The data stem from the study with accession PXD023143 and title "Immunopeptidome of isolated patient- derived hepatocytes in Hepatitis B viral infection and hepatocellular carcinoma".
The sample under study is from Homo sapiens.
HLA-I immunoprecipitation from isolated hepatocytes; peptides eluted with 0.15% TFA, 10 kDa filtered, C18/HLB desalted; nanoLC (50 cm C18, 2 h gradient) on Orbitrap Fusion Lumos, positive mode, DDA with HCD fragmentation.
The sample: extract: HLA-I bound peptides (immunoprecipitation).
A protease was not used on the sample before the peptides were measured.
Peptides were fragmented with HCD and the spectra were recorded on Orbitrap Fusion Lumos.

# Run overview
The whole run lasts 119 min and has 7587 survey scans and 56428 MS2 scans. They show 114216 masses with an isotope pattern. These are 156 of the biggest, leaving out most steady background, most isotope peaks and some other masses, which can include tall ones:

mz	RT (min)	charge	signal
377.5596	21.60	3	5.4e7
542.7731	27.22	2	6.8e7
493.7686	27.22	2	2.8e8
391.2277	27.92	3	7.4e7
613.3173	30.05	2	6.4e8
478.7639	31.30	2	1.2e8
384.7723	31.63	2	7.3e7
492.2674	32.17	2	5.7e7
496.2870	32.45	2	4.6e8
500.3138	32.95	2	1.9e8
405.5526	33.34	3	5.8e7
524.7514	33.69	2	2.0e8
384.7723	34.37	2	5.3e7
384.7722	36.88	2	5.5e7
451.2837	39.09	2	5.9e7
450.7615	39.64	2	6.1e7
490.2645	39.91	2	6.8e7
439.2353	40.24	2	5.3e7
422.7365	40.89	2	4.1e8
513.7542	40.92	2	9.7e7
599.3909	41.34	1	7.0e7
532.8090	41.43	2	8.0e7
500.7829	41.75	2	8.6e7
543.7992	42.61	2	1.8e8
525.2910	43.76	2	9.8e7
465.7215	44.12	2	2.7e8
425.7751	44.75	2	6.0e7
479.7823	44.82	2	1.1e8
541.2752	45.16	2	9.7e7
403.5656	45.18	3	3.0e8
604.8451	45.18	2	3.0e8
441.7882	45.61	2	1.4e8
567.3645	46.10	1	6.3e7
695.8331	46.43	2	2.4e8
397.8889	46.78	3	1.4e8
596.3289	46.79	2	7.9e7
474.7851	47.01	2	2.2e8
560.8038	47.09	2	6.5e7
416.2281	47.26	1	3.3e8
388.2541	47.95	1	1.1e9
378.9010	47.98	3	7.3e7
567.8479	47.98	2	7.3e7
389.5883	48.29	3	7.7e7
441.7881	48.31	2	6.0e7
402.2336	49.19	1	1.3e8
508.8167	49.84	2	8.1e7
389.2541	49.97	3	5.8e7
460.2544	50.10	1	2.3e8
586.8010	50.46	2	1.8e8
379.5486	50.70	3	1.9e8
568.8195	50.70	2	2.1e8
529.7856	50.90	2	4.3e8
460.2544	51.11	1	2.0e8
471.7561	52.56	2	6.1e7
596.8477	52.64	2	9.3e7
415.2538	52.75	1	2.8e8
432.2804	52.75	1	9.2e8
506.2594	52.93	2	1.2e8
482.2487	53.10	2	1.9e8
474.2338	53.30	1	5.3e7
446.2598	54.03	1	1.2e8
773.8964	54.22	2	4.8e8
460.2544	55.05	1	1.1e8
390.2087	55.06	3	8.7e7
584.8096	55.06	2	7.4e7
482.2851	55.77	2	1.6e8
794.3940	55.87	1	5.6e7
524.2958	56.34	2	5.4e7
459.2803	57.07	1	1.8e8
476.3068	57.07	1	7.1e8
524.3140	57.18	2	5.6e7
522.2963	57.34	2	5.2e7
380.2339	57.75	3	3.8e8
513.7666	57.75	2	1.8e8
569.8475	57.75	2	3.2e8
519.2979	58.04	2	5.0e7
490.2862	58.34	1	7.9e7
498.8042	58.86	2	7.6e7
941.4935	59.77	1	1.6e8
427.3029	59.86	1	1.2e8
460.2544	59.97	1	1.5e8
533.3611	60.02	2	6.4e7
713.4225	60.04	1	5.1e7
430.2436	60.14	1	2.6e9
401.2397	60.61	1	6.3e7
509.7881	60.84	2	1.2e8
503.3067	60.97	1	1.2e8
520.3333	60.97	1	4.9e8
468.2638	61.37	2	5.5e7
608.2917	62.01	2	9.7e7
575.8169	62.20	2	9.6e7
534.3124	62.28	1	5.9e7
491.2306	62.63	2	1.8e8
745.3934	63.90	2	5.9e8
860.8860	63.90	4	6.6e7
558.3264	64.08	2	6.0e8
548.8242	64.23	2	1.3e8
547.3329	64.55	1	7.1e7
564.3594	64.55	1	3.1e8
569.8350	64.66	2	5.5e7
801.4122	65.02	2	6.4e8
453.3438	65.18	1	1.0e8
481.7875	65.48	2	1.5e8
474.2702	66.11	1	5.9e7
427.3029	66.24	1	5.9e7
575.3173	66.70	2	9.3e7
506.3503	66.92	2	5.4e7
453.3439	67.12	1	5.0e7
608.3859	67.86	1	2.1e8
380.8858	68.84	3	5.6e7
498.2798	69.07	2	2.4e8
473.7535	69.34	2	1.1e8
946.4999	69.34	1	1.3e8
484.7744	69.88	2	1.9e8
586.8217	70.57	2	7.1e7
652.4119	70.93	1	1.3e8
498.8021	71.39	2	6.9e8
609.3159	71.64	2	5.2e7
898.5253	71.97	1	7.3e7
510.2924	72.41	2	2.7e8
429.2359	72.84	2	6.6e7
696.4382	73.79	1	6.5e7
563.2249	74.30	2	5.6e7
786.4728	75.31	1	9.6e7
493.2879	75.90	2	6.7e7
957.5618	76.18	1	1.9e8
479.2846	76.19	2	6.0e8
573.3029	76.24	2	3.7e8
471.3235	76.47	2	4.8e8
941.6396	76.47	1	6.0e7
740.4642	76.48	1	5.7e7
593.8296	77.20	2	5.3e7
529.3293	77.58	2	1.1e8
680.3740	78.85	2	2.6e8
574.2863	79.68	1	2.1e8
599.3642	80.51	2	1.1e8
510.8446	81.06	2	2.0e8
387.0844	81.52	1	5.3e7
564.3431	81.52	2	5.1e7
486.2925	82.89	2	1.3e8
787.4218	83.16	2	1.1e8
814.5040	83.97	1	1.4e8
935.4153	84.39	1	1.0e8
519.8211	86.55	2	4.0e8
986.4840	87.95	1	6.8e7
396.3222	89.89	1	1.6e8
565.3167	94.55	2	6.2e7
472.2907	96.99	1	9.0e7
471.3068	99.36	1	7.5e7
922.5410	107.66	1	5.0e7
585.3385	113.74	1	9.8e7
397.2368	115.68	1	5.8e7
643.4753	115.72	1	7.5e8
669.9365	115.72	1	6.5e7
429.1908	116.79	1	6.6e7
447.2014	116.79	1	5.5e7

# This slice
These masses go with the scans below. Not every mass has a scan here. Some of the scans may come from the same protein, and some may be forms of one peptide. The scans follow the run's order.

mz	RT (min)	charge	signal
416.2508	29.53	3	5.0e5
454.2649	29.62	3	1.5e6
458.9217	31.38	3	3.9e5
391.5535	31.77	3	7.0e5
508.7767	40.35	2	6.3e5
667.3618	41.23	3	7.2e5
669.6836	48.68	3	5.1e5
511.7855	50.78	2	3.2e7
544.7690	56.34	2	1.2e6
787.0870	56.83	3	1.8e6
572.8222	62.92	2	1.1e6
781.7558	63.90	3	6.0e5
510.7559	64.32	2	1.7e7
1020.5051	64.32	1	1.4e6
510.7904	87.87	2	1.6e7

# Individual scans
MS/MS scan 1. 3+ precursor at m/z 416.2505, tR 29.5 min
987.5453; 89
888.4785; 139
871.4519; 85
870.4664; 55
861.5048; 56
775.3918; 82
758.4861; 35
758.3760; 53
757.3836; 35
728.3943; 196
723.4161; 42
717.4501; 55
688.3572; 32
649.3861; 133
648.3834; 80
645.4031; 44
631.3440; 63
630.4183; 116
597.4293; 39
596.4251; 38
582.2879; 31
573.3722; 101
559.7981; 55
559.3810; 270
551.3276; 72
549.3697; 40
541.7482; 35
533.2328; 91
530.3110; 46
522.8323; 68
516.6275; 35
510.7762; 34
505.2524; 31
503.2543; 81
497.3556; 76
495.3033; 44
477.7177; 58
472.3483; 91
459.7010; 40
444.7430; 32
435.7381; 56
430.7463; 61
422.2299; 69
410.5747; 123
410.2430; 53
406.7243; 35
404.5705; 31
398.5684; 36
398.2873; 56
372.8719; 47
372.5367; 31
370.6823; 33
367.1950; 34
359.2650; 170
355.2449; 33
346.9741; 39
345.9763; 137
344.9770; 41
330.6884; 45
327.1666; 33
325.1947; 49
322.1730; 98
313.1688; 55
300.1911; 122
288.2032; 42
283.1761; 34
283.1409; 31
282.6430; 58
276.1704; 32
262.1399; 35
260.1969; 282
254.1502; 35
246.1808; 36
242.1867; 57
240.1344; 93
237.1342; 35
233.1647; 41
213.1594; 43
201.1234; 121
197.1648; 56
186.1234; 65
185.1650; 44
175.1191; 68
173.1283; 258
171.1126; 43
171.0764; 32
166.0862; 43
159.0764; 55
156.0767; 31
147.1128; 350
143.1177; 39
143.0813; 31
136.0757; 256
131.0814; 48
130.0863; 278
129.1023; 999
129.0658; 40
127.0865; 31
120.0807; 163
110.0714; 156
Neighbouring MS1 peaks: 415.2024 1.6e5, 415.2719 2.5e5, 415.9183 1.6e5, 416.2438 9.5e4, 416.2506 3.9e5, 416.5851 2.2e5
Leading candidate: KEKGSSASLVLK (prob. 0.99)
Protein: Solute carrier family 25 member 3 (SLC25A3, Q00325)
Fragment ions: y1-H2O (129.1023), y1-NH3 (130.0863), y1 (147.1128), b2-H2O (240.1344), y2-H2O (242.1867), y2 (260.1969), internal SLV (300.1911), y3 (359.2650), p-H2O+++ (410.2430), p-NH3+++ (410.5747), b9-H2O++ (435.7381), b9++ (444.7430), y4 (472.3483), y10++ (495.3033), y5 (559.3810), y6 (630.4183), b7 (688.3572), y7 (717.4501), b8-H2O (757.3836), b8 (775.3918), y9 (861.5048), b9-H2O (870.4664), b9-NH3 (871.4519), b9 (888.4785), b10 (987.5453)
Probably mixed in: VVRLKPTRKF (3+), giving y1 (166.0862), b3 (355.2449), y4 (551.3276), b5 (596.4251), y5 (648.3834)

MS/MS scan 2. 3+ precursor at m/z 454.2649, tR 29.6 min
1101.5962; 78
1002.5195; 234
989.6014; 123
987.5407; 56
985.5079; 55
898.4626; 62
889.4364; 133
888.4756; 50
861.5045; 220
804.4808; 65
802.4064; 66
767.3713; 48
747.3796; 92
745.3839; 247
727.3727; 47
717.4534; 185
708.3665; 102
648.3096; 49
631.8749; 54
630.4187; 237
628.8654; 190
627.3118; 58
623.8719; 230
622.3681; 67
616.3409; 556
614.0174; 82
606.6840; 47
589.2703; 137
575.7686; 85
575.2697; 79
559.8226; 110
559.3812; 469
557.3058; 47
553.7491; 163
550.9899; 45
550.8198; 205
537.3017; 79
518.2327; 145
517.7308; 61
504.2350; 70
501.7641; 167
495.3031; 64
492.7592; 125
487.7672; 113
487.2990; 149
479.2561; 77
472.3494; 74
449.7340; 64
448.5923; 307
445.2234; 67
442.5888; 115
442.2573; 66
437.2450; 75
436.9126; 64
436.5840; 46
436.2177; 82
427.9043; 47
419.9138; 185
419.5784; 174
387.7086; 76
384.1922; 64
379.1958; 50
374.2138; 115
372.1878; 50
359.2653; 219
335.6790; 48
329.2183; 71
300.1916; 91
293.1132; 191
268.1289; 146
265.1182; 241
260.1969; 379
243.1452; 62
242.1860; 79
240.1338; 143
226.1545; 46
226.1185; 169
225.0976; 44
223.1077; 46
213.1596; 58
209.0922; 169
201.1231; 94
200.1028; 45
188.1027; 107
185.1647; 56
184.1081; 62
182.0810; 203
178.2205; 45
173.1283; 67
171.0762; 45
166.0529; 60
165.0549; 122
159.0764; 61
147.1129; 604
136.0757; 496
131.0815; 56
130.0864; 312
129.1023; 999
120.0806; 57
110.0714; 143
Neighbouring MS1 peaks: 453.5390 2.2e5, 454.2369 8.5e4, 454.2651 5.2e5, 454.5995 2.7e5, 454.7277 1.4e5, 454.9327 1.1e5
Against scan 1, this peptide measures about 114.04 Da heavier. Recurring here: scan 1's y2, y3, y4, y5, y6, y7, y9 and y10++. Moved by the same mass, divided by the ion's charge: scan 1's b7 to 802.4064 (b8 here), b8 to 889.4364 (b9 here), b9 to 1002.5195 (b10 here), b9++ to 501.7641 (b10++ here), b10 to 1101.5962 (b11 here).
Leading candidate: NKEKGSSASLVLK (prob. 0.99)
Protein: Solute carrier family 25 member 3 (SLC25A3, Q00325)
Fragment ions: y1-H2O (129.1023), y1-NH3 (130.0864), y1 (147.1129), b2-NH3 (226.1185), y2-H2O (242.1860), b2 (243.1452), y2 (260.1969), internal SLV (300.1916), y3 (359.2653), b3 (372.1878), b9-H2O++ (436.2177), b9++ (445.2234), p-NH3+++ (448.5923), y4 (472.3494), b10-H2O++ (492.7592), y10++ (495.3031), b10++ (501.7641), y11-H2O++ (550.8198), b5 (557.3058), y5 (559.3812), y11++ (559.8226), y12++ (623.8719), b6-NH3 (627.3118), y6 (630.4187), y7 (717.4534), b8 (802.4064), y8 (804.4808), y9 (861.5045), b9 (889.4364), y10 (989.6014), b10 (1002.5195), b11 (1101.5962)

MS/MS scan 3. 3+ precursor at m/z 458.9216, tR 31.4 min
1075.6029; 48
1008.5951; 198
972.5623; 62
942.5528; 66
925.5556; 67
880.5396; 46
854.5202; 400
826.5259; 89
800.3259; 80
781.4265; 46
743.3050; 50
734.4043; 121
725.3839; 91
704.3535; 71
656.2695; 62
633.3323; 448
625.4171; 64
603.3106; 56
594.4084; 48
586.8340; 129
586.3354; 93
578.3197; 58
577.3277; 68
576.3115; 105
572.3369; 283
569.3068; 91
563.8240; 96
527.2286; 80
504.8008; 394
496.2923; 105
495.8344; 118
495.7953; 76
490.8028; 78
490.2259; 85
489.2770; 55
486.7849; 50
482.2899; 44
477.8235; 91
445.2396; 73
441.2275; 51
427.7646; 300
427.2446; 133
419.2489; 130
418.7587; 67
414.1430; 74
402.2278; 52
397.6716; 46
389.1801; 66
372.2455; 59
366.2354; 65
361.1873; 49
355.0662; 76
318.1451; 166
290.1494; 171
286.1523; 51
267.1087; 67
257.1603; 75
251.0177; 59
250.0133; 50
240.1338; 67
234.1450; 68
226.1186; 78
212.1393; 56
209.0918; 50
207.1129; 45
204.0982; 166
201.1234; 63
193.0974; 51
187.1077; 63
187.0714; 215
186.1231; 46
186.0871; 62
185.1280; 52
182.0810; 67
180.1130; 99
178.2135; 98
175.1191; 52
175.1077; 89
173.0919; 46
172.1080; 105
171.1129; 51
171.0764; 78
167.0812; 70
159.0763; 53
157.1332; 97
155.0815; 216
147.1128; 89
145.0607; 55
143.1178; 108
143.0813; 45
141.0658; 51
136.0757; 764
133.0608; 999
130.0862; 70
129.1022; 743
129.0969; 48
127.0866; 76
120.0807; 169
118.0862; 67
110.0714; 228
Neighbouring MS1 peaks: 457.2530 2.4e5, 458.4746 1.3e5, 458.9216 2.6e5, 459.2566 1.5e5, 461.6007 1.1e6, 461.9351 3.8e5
Leading candidate: KVRIQTQPGYAN (prob. 0.90)
Protein: Solute carrier family 25 member 3 (SLC25A3, Q00325)
Fragment ions: y1 (133.0608), immonium Y (136.0757), y2-H2O (186.0871), y2-NH3 (187.0714), y2 (204.0982), internal PGY (318.1451), internal PGYA (389.1801), b7-H2O++ (418.7587), b7-NH3++ (419.2489), b7++ (427.7646), b9-H2O++ (495.7953), b9-NH3++ (496.2923), b9++ (504.8008), b10-H2O++ (577.3277), b10++ (586.3354), b10++ M+1 (586.8340), b5 (625.4171), a7 (826.5259), b7 (854.5202), b9 (1008.5951)

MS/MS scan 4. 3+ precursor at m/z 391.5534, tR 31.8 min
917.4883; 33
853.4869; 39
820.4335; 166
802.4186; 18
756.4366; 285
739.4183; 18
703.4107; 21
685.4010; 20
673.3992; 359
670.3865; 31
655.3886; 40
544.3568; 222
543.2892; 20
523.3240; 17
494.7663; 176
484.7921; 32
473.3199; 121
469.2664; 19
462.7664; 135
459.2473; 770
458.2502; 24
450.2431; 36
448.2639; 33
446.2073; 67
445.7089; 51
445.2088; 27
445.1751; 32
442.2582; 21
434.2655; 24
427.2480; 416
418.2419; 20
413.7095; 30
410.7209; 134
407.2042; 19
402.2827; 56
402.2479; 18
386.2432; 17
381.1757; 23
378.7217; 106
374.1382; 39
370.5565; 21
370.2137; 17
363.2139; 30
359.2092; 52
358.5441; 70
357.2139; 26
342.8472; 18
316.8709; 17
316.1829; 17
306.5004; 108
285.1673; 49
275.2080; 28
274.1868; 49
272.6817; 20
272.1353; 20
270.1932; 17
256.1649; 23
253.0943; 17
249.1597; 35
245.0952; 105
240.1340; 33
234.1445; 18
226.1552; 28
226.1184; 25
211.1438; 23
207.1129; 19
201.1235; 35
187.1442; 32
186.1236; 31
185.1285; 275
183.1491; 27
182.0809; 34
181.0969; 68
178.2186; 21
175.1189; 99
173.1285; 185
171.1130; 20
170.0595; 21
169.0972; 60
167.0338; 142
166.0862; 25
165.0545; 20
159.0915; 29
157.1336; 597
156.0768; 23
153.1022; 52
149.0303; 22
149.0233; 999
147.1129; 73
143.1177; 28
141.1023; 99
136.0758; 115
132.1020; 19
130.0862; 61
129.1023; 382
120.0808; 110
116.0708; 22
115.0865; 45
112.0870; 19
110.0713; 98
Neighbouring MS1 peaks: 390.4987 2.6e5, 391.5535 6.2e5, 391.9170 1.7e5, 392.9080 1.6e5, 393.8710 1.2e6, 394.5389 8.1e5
Leading candidate: ALAPM[Oxidation]EAAKVR (prob. 0.99)
Protein: Solute carrier family 25 member 3 (SLC25A3, Q00325)
Fragment ions: immonium R-NH3 (112.0870), a2 (157.1336), y1 (175.1189), b2 (185.1285), b3 (256.1649), y5++ (272.6817), y2 (274.1868), y8+++ (306.5004), internal PM[Oxidation]E (374.1382), y7-CH4SO++ (378.7217), y3 (402.2827), y7++ (410.7209), y8-CH4SO++ (427.2480), internal APM[Oxidation]E (445.1751), y8++ (459.2473), y9-CH4SO++ (462.7664), y4 (473.3199), y9++ (494.7663), y5 (544.3568), y6-H2O (655.3886), y6 (673.3992), y7-CH4SO (756.4366), y7-H2O (802.4186), y7 (820.4335), y8-CH4SO (853.4869), y8 (917.4883)

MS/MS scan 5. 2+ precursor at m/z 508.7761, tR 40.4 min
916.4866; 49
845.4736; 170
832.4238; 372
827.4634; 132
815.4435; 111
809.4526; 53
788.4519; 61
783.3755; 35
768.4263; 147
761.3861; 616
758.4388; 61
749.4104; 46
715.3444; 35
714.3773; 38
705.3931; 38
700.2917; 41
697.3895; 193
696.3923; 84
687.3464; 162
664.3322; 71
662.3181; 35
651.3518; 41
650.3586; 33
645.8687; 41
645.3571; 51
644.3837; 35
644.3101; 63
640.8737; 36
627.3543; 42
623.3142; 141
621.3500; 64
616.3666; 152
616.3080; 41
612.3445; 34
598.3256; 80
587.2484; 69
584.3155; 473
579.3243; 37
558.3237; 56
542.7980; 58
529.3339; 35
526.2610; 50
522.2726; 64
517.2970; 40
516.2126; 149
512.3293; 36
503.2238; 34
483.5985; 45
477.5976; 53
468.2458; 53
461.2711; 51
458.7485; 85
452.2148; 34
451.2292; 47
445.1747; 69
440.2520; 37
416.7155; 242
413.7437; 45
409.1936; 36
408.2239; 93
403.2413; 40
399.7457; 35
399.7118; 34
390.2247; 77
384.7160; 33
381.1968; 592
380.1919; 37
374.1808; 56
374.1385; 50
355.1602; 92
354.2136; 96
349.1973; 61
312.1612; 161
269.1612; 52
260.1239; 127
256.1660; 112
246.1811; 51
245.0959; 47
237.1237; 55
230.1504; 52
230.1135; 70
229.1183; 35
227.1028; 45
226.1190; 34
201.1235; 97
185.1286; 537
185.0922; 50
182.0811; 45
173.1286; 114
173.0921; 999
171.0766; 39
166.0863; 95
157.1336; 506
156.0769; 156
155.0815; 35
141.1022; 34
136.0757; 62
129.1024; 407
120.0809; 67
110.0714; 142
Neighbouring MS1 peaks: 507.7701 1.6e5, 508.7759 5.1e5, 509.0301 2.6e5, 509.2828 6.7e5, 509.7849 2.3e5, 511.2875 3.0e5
Compared with scan 4, the neutral mass is about 156.10 Da lighter. Shared peaks include that scan's b2 and b3. Shifted by that mass, divided by the ion's charge: scan 4's y3 to 246.1811 (y2 here), y6 to 517.2970 (y5 here), y7 to 664.3322 (y6 here), y8 to 761.3861 (y7 here), y8++ to 381.1968 (y7++ here).
Leading candidate: ALAPM[Oxidation]EAAKV (prob. 0.99)
Protein: Solute carrier family 25 member 3 (SLC25A3, Q00325)
Fragment ions: a2 (157.1336), b2 (185.1286), y2 (246.1811), b3 (256.1660), y7-CH4SO++ (349.1973), internal PM[Oxidation]E (374.1385), y7++ (381.1968), y8-CH4SO++ (384.7160), y8++ (416.7155), internal APM[Oxidation]E (445.1747), internal PM[Oxidation]EAA (516.2126), y5 (517.2970), internal PM[Oxidation]EAAK (644.3101), y6 (664.3322), y7-CH4SO (697.3895), y7 (761.3861), y8-CH4SO (768.4263), y8 (832.4238)

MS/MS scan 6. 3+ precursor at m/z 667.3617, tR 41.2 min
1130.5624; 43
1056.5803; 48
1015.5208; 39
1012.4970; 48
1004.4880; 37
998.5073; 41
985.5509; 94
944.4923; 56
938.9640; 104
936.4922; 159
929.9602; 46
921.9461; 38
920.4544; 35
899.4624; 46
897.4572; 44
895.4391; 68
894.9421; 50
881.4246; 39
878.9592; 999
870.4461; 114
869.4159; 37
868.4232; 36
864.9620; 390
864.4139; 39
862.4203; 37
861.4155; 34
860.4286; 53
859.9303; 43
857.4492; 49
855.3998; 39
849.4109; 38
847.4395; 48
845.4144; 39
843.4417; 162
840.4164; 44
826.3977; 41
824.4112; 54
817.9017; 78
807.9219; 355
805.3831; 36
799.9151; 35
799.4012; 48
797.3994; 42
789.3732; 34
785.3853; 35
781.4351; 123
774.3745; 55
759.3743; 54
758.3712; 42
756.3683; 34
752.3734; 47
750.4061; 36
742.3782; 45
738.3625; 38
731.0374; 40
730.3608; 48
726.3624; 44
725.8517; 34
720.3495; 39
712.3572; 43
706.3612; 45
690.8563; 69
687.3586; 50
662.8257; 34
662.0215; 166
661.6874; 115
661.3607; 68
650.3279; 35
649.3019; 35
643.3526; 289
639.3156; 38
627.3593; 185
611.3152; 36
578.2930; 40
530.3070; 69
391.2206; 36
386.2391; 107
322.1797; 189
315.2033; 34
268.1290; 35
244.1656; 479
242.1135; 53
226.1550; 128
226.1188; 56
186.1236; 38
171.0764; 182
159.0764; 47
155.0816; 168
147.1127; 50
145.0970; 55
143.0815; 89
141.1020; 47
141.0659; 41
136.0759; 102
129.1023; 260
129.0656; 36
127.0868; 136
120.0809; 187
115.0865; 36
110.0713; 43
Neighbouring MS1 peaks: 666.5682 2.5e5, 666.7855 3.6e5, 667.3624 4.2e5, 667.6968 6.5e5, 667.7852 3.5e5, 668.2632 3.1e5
Leading candidate: RIQTQPGYANTLRDAAPK (prob. 0.99)
Protein: Solute carrier family 25 member 3 (SLC25A3, Q00325)
Fragment ions: internal AA-CO (115.0865), b2-NH3++ (127.0868), y1-H2O (129.1023), immonium Y (136.0759), internal AA (143.0815), y1 (147.1127), internal PG (155.0816), internal QP (226.1188), y2-H2O (226.1550), y2 (244.1656), y3 (315.2033), y4 (386.2391), b7++ (391.2206), b5 (627.3593), p-H2O+++ (661.3607), p-NH3+++ (661.6874), p-NH3+++ M+1 (662.0215), y13++ (687.3586), y14-H2O++ (742.3782), b13++ (750.4061), b7 (781.4351), b14-NH3++ (799.4012), b14++ (807.9219), b15++ (843.4417), b16-NH3++ (870.4461), b16++ (878.9592), b8 (944.4923), y9 (985.5509), b9-NH3 (998.5073), b9 (1015.5208), y10 (1056.5803)

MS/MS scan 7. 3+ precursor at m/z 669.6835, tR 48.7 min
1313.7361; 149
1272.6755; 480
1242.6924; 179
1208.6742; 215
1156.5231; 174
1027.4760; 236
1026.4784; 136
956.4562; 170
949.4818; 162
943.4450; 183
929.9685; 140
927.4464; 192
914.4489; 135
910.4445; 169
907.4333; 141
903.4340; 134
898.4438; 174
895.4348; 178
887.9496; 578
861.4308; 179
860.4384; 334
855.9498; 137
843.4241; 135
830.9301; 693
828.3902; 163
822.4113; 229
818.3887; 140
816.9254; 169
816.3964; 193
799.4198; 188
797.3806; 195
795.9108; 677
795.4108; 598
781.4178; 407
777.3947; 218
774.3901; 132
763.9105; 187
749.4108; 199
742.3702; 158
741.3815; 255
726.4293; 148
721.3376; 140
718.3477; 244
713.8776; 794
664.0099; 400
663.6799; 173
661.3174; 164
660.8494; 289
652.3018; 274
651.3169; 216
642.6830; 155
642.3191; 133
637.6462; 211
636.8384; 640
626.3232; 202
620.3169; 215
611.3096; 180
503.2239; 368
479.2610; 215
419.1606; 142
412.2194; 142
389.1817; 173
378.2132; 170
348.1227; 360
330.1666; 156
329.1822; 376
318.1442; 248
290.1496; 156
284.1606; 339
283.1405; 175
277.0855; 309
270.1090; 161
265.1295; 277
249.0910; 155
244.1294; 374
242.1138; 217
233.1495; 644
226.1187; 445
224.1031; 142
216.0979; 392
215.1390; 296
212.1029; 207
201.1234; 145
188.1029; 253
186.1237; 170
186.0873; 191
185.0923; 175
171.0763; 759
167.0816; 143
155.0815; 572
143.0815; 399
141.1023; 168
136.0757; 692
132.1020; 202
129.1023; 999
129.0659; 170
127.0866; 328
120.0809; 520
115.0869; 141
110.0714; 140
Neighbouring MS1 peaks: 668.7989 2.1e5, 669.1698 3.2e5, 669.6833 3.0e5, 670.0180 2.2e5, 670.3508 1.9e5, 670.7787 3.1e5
Leading candidate: M[Oxidation]EAAKVRIQTQPGYANTL (prob. 0.99)
Protein: Solute carrier family 25 member 3 (SLC25A3, Q00325)
Fragment ions: y1 (132.1020), immonium Y (136.0757), y2-H2O (215.1390), y2 (233.1495), a2 (249.0910), b2 (277.0855), internal QPG (283.1405), internal PGY (318.1442), y3-H2O (329.1822), y3-NH3 (330.1666), b3 (348.1227), internal PGYA (389.1817), b4 (419.1606), internal PGYAN (503.2239), b11++ (636.8384), p-H2O+++ (663.6799), p-NH3+++ (664.0099), b13++ (713.8776), y7-NH3 (718.3477), b14++ (795.4108), b14++ M+1 (795.9108), b15-NH3++ (822.4113), b15++ (830.9301), b16++ (887.9496), b17-NH3++ (929.9685), b11-CH4SO (1208.6742), b11 (1272.6755)

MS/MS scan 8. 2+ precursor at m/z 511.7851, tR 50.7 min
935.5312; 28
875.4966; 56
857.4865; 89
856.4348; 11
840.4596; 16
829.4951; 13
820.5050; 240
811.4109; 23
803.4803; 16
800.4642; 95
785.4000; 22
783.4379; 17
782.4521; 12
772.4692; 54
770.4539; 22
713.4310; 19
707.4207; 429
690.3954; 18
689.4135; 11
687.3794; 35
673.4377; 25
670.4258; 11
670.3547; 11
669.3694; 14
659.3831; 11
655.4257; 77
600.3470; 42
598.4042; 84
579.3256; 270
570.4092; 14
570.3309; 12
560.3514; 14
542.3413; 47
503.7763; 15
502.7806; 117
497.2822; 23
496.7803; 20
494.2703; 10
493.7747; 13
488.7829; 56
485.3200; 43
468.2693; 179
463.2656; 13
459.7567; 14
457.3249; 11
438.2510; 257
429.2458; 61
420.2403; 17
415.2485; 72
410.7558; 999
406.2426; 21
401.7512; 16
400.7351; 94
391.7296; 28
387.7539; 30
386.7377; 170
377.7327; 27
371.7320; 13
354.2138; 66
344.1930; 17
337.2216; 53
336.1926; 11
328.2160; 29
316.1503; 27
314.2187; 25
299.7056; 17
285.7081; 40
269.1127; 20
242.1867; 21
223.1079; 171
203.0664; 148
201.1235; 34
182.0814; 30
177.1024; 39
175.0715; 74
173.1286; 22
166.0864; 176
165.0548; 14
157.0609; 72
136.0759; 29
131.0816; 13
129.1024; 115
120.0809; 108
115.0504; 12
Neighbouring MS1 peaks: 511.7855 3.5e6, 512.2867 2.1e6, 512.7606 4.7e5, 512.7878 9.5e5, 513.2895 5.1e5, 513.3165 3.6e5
Leading candidate: SDLKRSLGF (prob. 0.99)
Protein: Group XIIB secretory phospholipase A2-like protein (PLA2G12B, Q9BX93)
Fragment ions: immonium F (120.0809), y1 (166.0864), internal SL-CO (173.1286), a2 (175.0715), internal SL (201.1235), b2 (203.0664), y2 (223.1079), internal LK (242.1867), b3 (316.1503), y3 (336.1926), b6++ (344.1930), y6++ (354.2138), b7-H2O++ (391.7296), b7++ (400.7351), y7-H2O++ (401.7512), y7++ (410.7558), b8-H2O++ (420.2403), b8++ (429.2458), y8-NH3++ (459.7567), y8++ (468.2693), internal LKRS (485.3200), p-H2O++ (502.7806), y5 (579.3256), b5 (600.3470), a6 (659.3831), b6-H2O (669.3694), b6-NH3 (670.3547), b6 (687.3794), y6-H2O (689.4135), y6-NH3 (690.3954), y6 (707.4207), a7 (772.4692), b7-H2O (782.4521), b7-NH3 (783.4379), b7 (800.4642), y7-NH3 (803.4803), y7 (820.5050), a8 (829.4951), b8-NH3 (840.4596), b8 (857.4865), y8 (935.5312)

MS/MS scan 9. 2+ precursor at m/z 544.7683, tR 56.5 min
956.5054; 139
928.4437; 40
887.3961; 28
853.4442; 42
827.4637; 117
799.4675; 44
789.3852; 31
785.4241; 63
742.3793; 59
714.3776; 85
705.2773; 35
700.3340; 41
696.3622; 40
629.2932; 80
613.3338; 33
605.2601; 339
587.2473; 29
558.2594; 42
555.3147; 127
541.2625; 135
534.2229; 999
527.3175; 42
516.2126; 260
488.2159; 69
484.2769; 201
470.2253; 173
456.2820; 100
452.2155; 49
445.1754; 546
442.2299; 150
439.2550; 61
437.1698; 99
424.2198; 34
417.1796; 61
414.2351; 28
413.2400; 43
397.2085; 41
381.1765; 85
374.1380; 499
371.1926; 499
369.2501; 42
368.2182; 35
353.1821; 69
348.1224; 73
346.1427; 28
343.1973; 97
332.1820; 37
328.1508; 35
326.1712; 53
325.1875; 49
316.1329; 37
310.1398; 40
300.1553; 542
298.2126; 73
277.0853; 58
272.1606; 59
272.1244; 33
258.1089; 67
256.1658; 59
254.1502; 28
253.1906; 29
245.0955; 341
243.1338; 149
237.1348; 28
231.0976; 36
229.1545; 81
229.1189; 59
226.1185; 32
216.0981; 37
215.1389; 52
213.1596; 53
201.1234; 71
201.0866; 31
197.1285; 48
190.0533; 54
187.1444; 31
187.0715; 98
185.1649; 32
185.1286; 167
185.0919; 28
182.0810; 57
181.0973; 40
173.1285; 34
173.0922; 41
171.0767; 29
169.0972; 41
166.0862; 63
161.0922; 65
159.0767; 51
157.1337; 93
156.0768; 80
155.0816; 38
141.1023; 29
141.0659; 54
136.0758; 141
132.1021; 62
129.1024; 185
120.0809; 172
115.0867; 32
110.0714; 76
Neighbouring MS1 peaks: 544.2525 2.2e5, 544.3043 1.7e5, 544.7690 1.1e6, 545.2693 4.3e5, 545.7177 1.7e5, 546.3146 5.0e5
Leading candidate: ADIALAPM[Oxidation]EAA (prob. 0.99)
Protein: Solute carrier family 25 member 3 (SLC25A3, Q00325)
Fragment ions: a2 (159.0767), y2 (161.0922), b2 (187.0715), internal ALA (256.1658), y3-H2O (272.1244), a3 (272.1606), internal IAL (298.2126), b3 (300.1553), internal APM[Oxidation] (316.1329), a4 (343.1973), internal M[Oxidation]EA (348.1224), b4-H2O (353.1821), internal IALA (369.2501), b4 (371.1926), internal PM[Oxidation]E (374.1380), internal DIAL (413.2400), y4 (437.1698), internal APM[Oxidation]E (445.1754), a5 (456.2820), y5-CH4SO (470.2253), b5 (484.2769), y5-H2O (516.2126), a6 (527.3175), y5 (534.2229), y6-CH4SO (541.2625), b6 (555.3147), y6-H2O (587.2473), y6 (605.2601), y7-H2O (700.3340), y8 (789.3852), b9 (928.4437)

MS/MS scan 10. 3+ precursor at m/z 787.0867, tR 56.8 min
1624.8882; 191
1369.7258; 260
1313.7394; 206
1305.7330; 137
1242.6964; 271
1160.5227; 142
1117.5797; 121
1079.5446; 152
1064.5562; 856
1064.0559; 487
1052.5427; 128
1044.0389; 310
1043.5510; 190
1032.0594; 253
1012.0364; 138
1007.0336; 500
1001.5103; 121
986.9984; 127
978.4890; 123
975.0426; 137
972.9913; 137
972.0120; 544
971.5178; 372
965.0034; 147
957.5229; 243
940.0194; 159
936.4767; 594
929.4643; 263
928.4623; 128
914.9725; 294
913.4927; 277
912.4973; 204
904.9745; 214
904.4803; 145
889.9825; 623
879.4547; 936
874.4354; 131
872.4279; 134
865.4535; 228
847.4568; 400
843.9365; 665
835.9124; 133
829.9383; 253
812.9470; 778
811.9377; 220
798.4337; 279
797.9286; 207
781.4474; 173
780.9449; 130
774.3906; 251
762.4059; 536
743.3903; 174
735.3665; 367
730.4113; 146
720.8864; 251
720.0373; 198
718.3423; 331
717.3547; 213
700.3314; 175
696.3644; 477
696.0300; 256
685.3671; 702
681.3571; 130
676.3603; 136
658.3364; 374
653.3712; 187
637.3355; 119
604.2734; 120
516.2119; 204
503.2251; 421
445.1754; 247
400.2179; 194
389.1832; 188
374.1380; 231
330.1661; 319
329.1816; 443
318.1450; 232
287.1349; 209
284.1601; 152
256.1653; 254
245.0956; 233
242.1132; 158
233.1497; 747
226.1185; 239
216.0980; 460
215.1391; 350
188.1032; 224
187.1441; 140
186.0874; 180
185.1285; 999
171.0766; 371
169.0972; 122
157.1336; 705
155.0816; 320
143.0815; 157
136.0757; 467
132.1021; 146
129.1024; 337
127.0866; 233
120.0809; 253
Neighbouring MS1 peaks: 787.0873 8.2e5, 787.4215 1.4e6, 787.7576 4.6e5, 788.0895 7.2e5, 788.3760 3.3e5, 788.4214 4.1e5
Compared with scan 7, the neutral mass is about 352.21 Da heavier. Shared peaks include that scan's y1 and y2. Shifted by that mass, divided by the ion's charge: that scan's b3 to 700.3314 (b7 here), b11 to 1624.8882 (b15 here), b11++ to 812.9470 (b15++ here), b13++ to 889.9825 (b17++ here), b14++ to 971.5178 (b18++ here).
Leading candidate: ALAPM[Oxidation]EAAKVRIQTQPGYANTL (prob. 0.90)
Protein: Solute carrier family 25 member 3 (SLC25A3, Q00325)
Fragment ions: y1 (132.1021), immonium Y (136.0757), a2 (157.1336), b2 (185.1285), y2-H2O (215.1391), y2 (233.1497), b3 (256.1653), internal ANT (287.1349), internal PGY (318.1450), y3-H2O (329.1816), y3-NH3 (330.1661), internal PM[Oxidation]E (374.1380), internal PGYA (389.1832), y4-H2O (400.2179), internal APM[Oxidation]E (445.1754), internal PGYAN (503.2251), internal PM[Oxidation]EAA (516.2119), internal PGYANT (604.2734), y12++ (681.3571), b7 (700.3314), y7-H2O (717.3547), y7-NH3 (718.3423), y7 (735.3665), b15++ (812.9470), b17++ (889.9825), b18++ (971.5178), b18++ M+1 (972.0120), b19++ (1007.0336), y19-H2O++ (1043.5510), y19-NH3++ (1044.0389), y19++ (1052.5427), b20++ (1064.0559), b20++ M+1 (1064.5562), y20-NH3++ (1079.5446), b15 (1624.8882)

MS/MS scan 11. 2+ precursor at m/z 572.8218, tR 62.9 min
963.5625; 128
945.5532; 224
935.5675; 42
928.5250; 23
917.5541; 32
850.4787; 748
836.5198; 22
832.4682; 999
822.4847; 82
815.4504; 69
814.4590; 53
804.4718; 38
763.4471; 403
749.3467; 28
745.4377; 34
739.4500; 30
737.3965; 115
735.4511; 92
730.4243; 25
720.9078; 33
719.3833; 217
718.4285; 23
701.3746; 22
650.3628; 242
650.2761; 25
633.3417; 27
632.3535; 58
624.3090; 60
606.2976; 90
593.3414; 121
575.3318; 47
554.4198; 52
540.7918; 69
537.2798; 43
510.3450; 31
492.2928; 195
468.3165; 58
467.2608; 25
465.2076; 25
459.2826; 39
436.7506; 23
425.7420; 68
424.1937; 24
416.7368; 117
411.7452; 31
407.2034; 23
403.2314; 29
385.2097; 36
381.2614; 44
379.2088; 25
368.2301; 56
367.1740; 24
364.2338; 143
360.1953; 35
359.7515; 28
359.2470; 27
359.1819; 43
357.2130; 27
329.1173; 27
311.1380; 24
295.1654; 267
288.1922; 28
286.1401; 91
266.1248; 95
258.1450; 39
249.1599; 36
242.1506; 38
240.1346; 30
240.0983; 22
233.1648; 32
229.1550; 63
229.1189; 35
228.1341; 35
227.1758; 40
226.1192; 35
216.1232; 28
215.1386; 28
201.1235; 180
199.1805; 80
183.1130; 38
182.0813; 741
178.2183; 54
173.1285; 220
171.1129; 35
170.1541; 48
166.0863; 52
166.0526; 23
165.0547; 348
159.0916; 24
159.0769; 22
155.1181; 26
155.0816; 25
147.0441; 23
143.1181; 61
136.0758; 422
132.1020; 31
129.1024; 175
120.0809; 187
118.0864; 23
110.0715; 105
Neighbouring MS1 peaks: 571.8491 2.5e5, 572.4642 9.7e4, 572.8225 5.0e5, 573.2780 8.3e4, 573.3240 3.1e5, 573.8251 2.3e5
Leading candidate: LLHQTGLSLY (prob. 0.99)
Protein: Ethylmalonyl-CoA decarboxylase (ECHDC1, Q9NTX5)
Fragment ions: immonium H (110.0715), immonium Y (136.0758), internal GL-CO (143.1181), internal TG (159.0769), internal GL (171.1129), internal LS-CO (173.1285), y1 (182.0813), internal LS-H2O (183.1130), a2 (199.1805), internal LS (201.1235), b2 (227.1758), internal GLS-H2O (240.1346), internal GLS (258.1450), internal HQ (266.1248), y2 (295.1654), b3 (364.2338), internal HQT (367.1740), internal LHQ (379.2088), b8-H2O++ (416.7368), internal HQTG (424.1937), b8++ (425.7420), b4 (492.2928), b5-H2O (575.3318), b5 (593.3414), b6-H2O (632.3535), b6-NH3 (633.3417), b6 (650.3628), a7 (735.4511), b7-H2O (745.4377), b7 (763.4471), a8 (822.4847), b8-H2O (832.4682), b8 (850.4787), a9 (935.5675), b9-H2O (945.5532), b9 (963.5625)

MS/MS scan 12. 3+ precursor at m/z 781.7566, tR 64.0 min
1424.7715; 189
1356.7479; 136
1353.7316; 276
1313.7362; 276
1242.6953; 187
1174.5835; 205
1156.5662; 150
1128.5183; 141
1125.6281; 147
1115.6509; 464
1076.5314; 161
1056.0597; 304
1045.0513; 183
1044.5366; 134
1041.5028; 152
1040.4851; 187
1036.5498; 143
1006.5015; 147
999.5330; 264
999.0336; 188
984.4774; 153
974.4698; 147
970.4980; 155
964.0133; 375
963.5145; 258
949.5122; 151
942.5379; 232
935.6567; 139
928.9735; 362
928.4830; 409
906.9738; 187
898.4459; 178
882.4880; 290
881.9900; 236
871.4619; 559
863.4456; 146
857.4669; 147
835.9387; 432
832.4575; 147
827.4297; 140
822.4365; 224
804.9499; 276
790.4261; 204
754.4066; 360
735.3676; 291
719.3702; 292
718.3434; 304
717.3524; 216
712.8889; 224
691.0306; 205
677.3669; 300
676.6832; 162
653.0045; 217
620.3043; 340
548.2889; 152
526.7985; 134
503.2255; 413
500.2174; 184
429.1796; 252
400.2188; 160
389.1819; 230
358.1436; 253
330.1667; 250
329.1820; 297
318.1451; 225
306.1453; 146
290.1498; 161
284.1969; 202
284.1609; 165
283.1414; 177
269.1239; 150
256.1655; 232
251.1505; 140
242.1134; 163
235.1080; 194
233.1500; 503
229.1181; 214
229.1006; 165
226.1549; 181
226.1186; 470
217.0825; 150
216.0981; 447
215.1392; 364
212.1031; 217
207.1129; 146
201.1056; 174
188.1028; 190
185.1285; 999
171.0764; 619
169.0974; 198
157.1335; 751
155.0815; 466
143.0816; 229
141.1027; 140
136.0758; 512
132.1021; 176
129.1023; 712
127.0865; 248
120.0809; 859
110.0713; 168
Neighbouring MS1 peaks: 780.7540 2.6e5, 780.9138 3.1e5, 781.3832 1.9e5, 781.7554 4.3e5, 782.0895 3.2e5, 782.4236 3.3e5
Against scan 10, the neutral mass is about 15.99 Da lighter. Shared peaks include scan 10's b2, b3, y1, y2 and y7. Shifted by that mass, divided by the ion's charge: that scan's b15++ to 804.9499, b17++ to 881.9900, b18++ to 963.5145, b19++ to 999.0336, b20++ to 1056.0597.
Leading candidate: ALAPMEAAKVRIQTQPGYANTL (prob. 0.90)
Protein: Solute carrier family 25 member 3 (SLC25A3, Q00325)
Fragment ions: y1 (132.1021), immonium Y (136.0758), a2 (157.1335), b2 (185.1285), y2-H2O (215.1392), y2 (233.1500), b3 (256.1655), internal QPG (283.1414), internal PGY (318.1451), y3-H2O (329.1820), y3-NH3 (330.1667), internal PME (358.1436), internal PGYA (389.1819), y4-H2O (400.2188), internal APME (429.1796), internal PMEAA (500.2174), internal PGYAN (503.2255), y6-H2O (620.3043), y7-H2O (717.3524), y7-NH3 (718.3434), y7 (735.3676), b15++ (804.9499), y16-NH3++ (857.4669), b17++ (881.9900), b17++ M+1 (882.4880), b18++ (963.5145), b18++ M+1 (964.0133), b19++ (999.0336), b19++ M+1 (999.5330), b20++ (1056.0597)

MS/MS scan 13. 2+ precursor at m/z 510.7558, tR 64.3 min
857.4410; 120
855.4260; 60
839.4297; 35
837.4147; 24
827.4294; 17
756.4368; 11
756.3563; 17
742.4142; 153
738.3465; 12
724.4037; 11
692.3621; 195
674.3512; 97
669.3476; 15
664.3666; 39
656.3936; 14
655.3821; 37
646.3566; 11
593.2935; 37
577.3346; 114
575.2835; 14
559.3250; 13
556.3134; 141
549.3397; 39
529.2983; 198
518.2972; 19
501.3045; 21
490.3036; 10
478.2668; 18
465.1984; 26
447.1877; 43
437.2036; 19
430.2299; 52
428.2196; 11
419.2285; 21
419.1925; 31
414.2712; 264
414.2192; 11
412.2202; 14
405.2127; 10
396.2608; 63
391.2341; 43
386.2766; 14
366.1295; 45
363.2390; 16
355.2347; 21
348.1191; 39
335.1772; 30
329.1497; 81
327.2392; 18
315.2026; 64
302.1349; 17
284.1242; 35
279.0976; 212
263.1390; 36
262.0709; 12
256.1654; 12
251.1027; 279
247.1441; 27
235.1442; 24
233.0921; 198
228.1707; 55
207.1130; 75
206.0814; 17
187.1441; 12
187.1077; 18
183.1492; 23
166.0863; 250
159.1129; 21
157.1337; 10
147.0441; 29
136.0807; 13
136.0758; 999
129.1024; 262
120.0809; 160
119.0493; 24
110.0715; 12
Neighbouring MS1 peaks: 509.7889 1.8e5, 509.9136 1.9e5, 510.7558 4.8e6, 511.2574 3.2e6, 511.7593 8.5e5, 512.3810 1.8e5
Leading candidate: YDSVKVYF (prob. 0.99)
Protein: Solute carrier family 25 member 3 (SLC25A3, Q00325)
Fragment ions: immonium F (120.0809), immonium Y (136.0758), internal SV-CO (159.1129), y1 (166.0863), internal SV (187.1077), internal VK (228.1707), internal VY-CO (235.1442), a2 (251.1027), internal VY (263.1390), b2 (279.0976), internal DSV-H2O (284.1242), internal DSV (302.1349), internal SVK (315.2026), internal VKV (327.2392), y2 (329.1497), b3-H2O (348.1191), b3 (366.1295), internal KVY (391.2341), internal SVKV (414.2712), y3 (428.2196), internal DSVK (430.2299), a4 (437.2036), b4-H2O (447.1877), b4 (465.1984), internal VKVY (490.3036), y4 (556.3134), b5-H2O (575.2835), b5 (593.2935), y5 (655.3821), a6 (664.3666), b6-H2O (674.3512), b6 (692.3621), y6-H2O (724.4037), y6 (742.4142), a7 (827.4294), b7-H2O (837.4147), y7-H2O (839.4297), b7 (855.4260), y7 (857.4410)

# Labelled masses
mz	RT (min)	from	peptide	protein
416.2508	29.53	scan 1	KEKGSSASLVLK	SLC25A3
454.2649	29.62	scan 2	NKEKGSSASLVLK	SLC25A3
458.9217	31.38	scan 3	KVRIQTQPGYAN	SLC25A3
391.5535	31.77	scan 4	ALAPM[Oxidation]EAAKVR	SLC25A3
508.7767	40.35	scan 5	ALAPM[Oxidation]EAAKV	SLC25A3
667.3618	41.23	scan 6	RIQTQPGYANTLRDAAPK	SLC25A3
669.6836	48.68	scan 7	M[Oxidation]EAAKVRIQTQPGYANTL	SLC25A3
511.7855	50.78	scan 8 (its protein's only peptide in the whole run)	SDLKRSLGF	PLA2G12B (rests on one peptide)
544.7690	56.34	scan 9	ADIALAPM[Oxidation]EAA	SLC25A3
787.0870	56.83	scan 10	ALAPM[Oxidation]EAAKVRIQTQPGYANTL	SLC25A3
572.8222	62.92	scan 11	LLHQTGLSLY	ECHDC1
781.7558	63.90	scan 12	ALAPMEAAKVRIQTQPGYANTL	SLC25A3
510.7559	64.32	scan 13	YDSVKVYF	SLC25A3
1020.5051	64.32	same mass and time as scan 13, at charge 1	YDSVKVYF	SLC25A3
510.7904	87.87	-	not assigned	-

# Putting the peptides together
- Scans 1, 2, 3, 4, 5, 6, 7, 9, 10, 12 and 13: 10 peptides of Solute carrier family 25 member 3 (SLC25A3, Q00325). These scans cover residues 176-206, 292-304 and 333-340 of its 362 residues.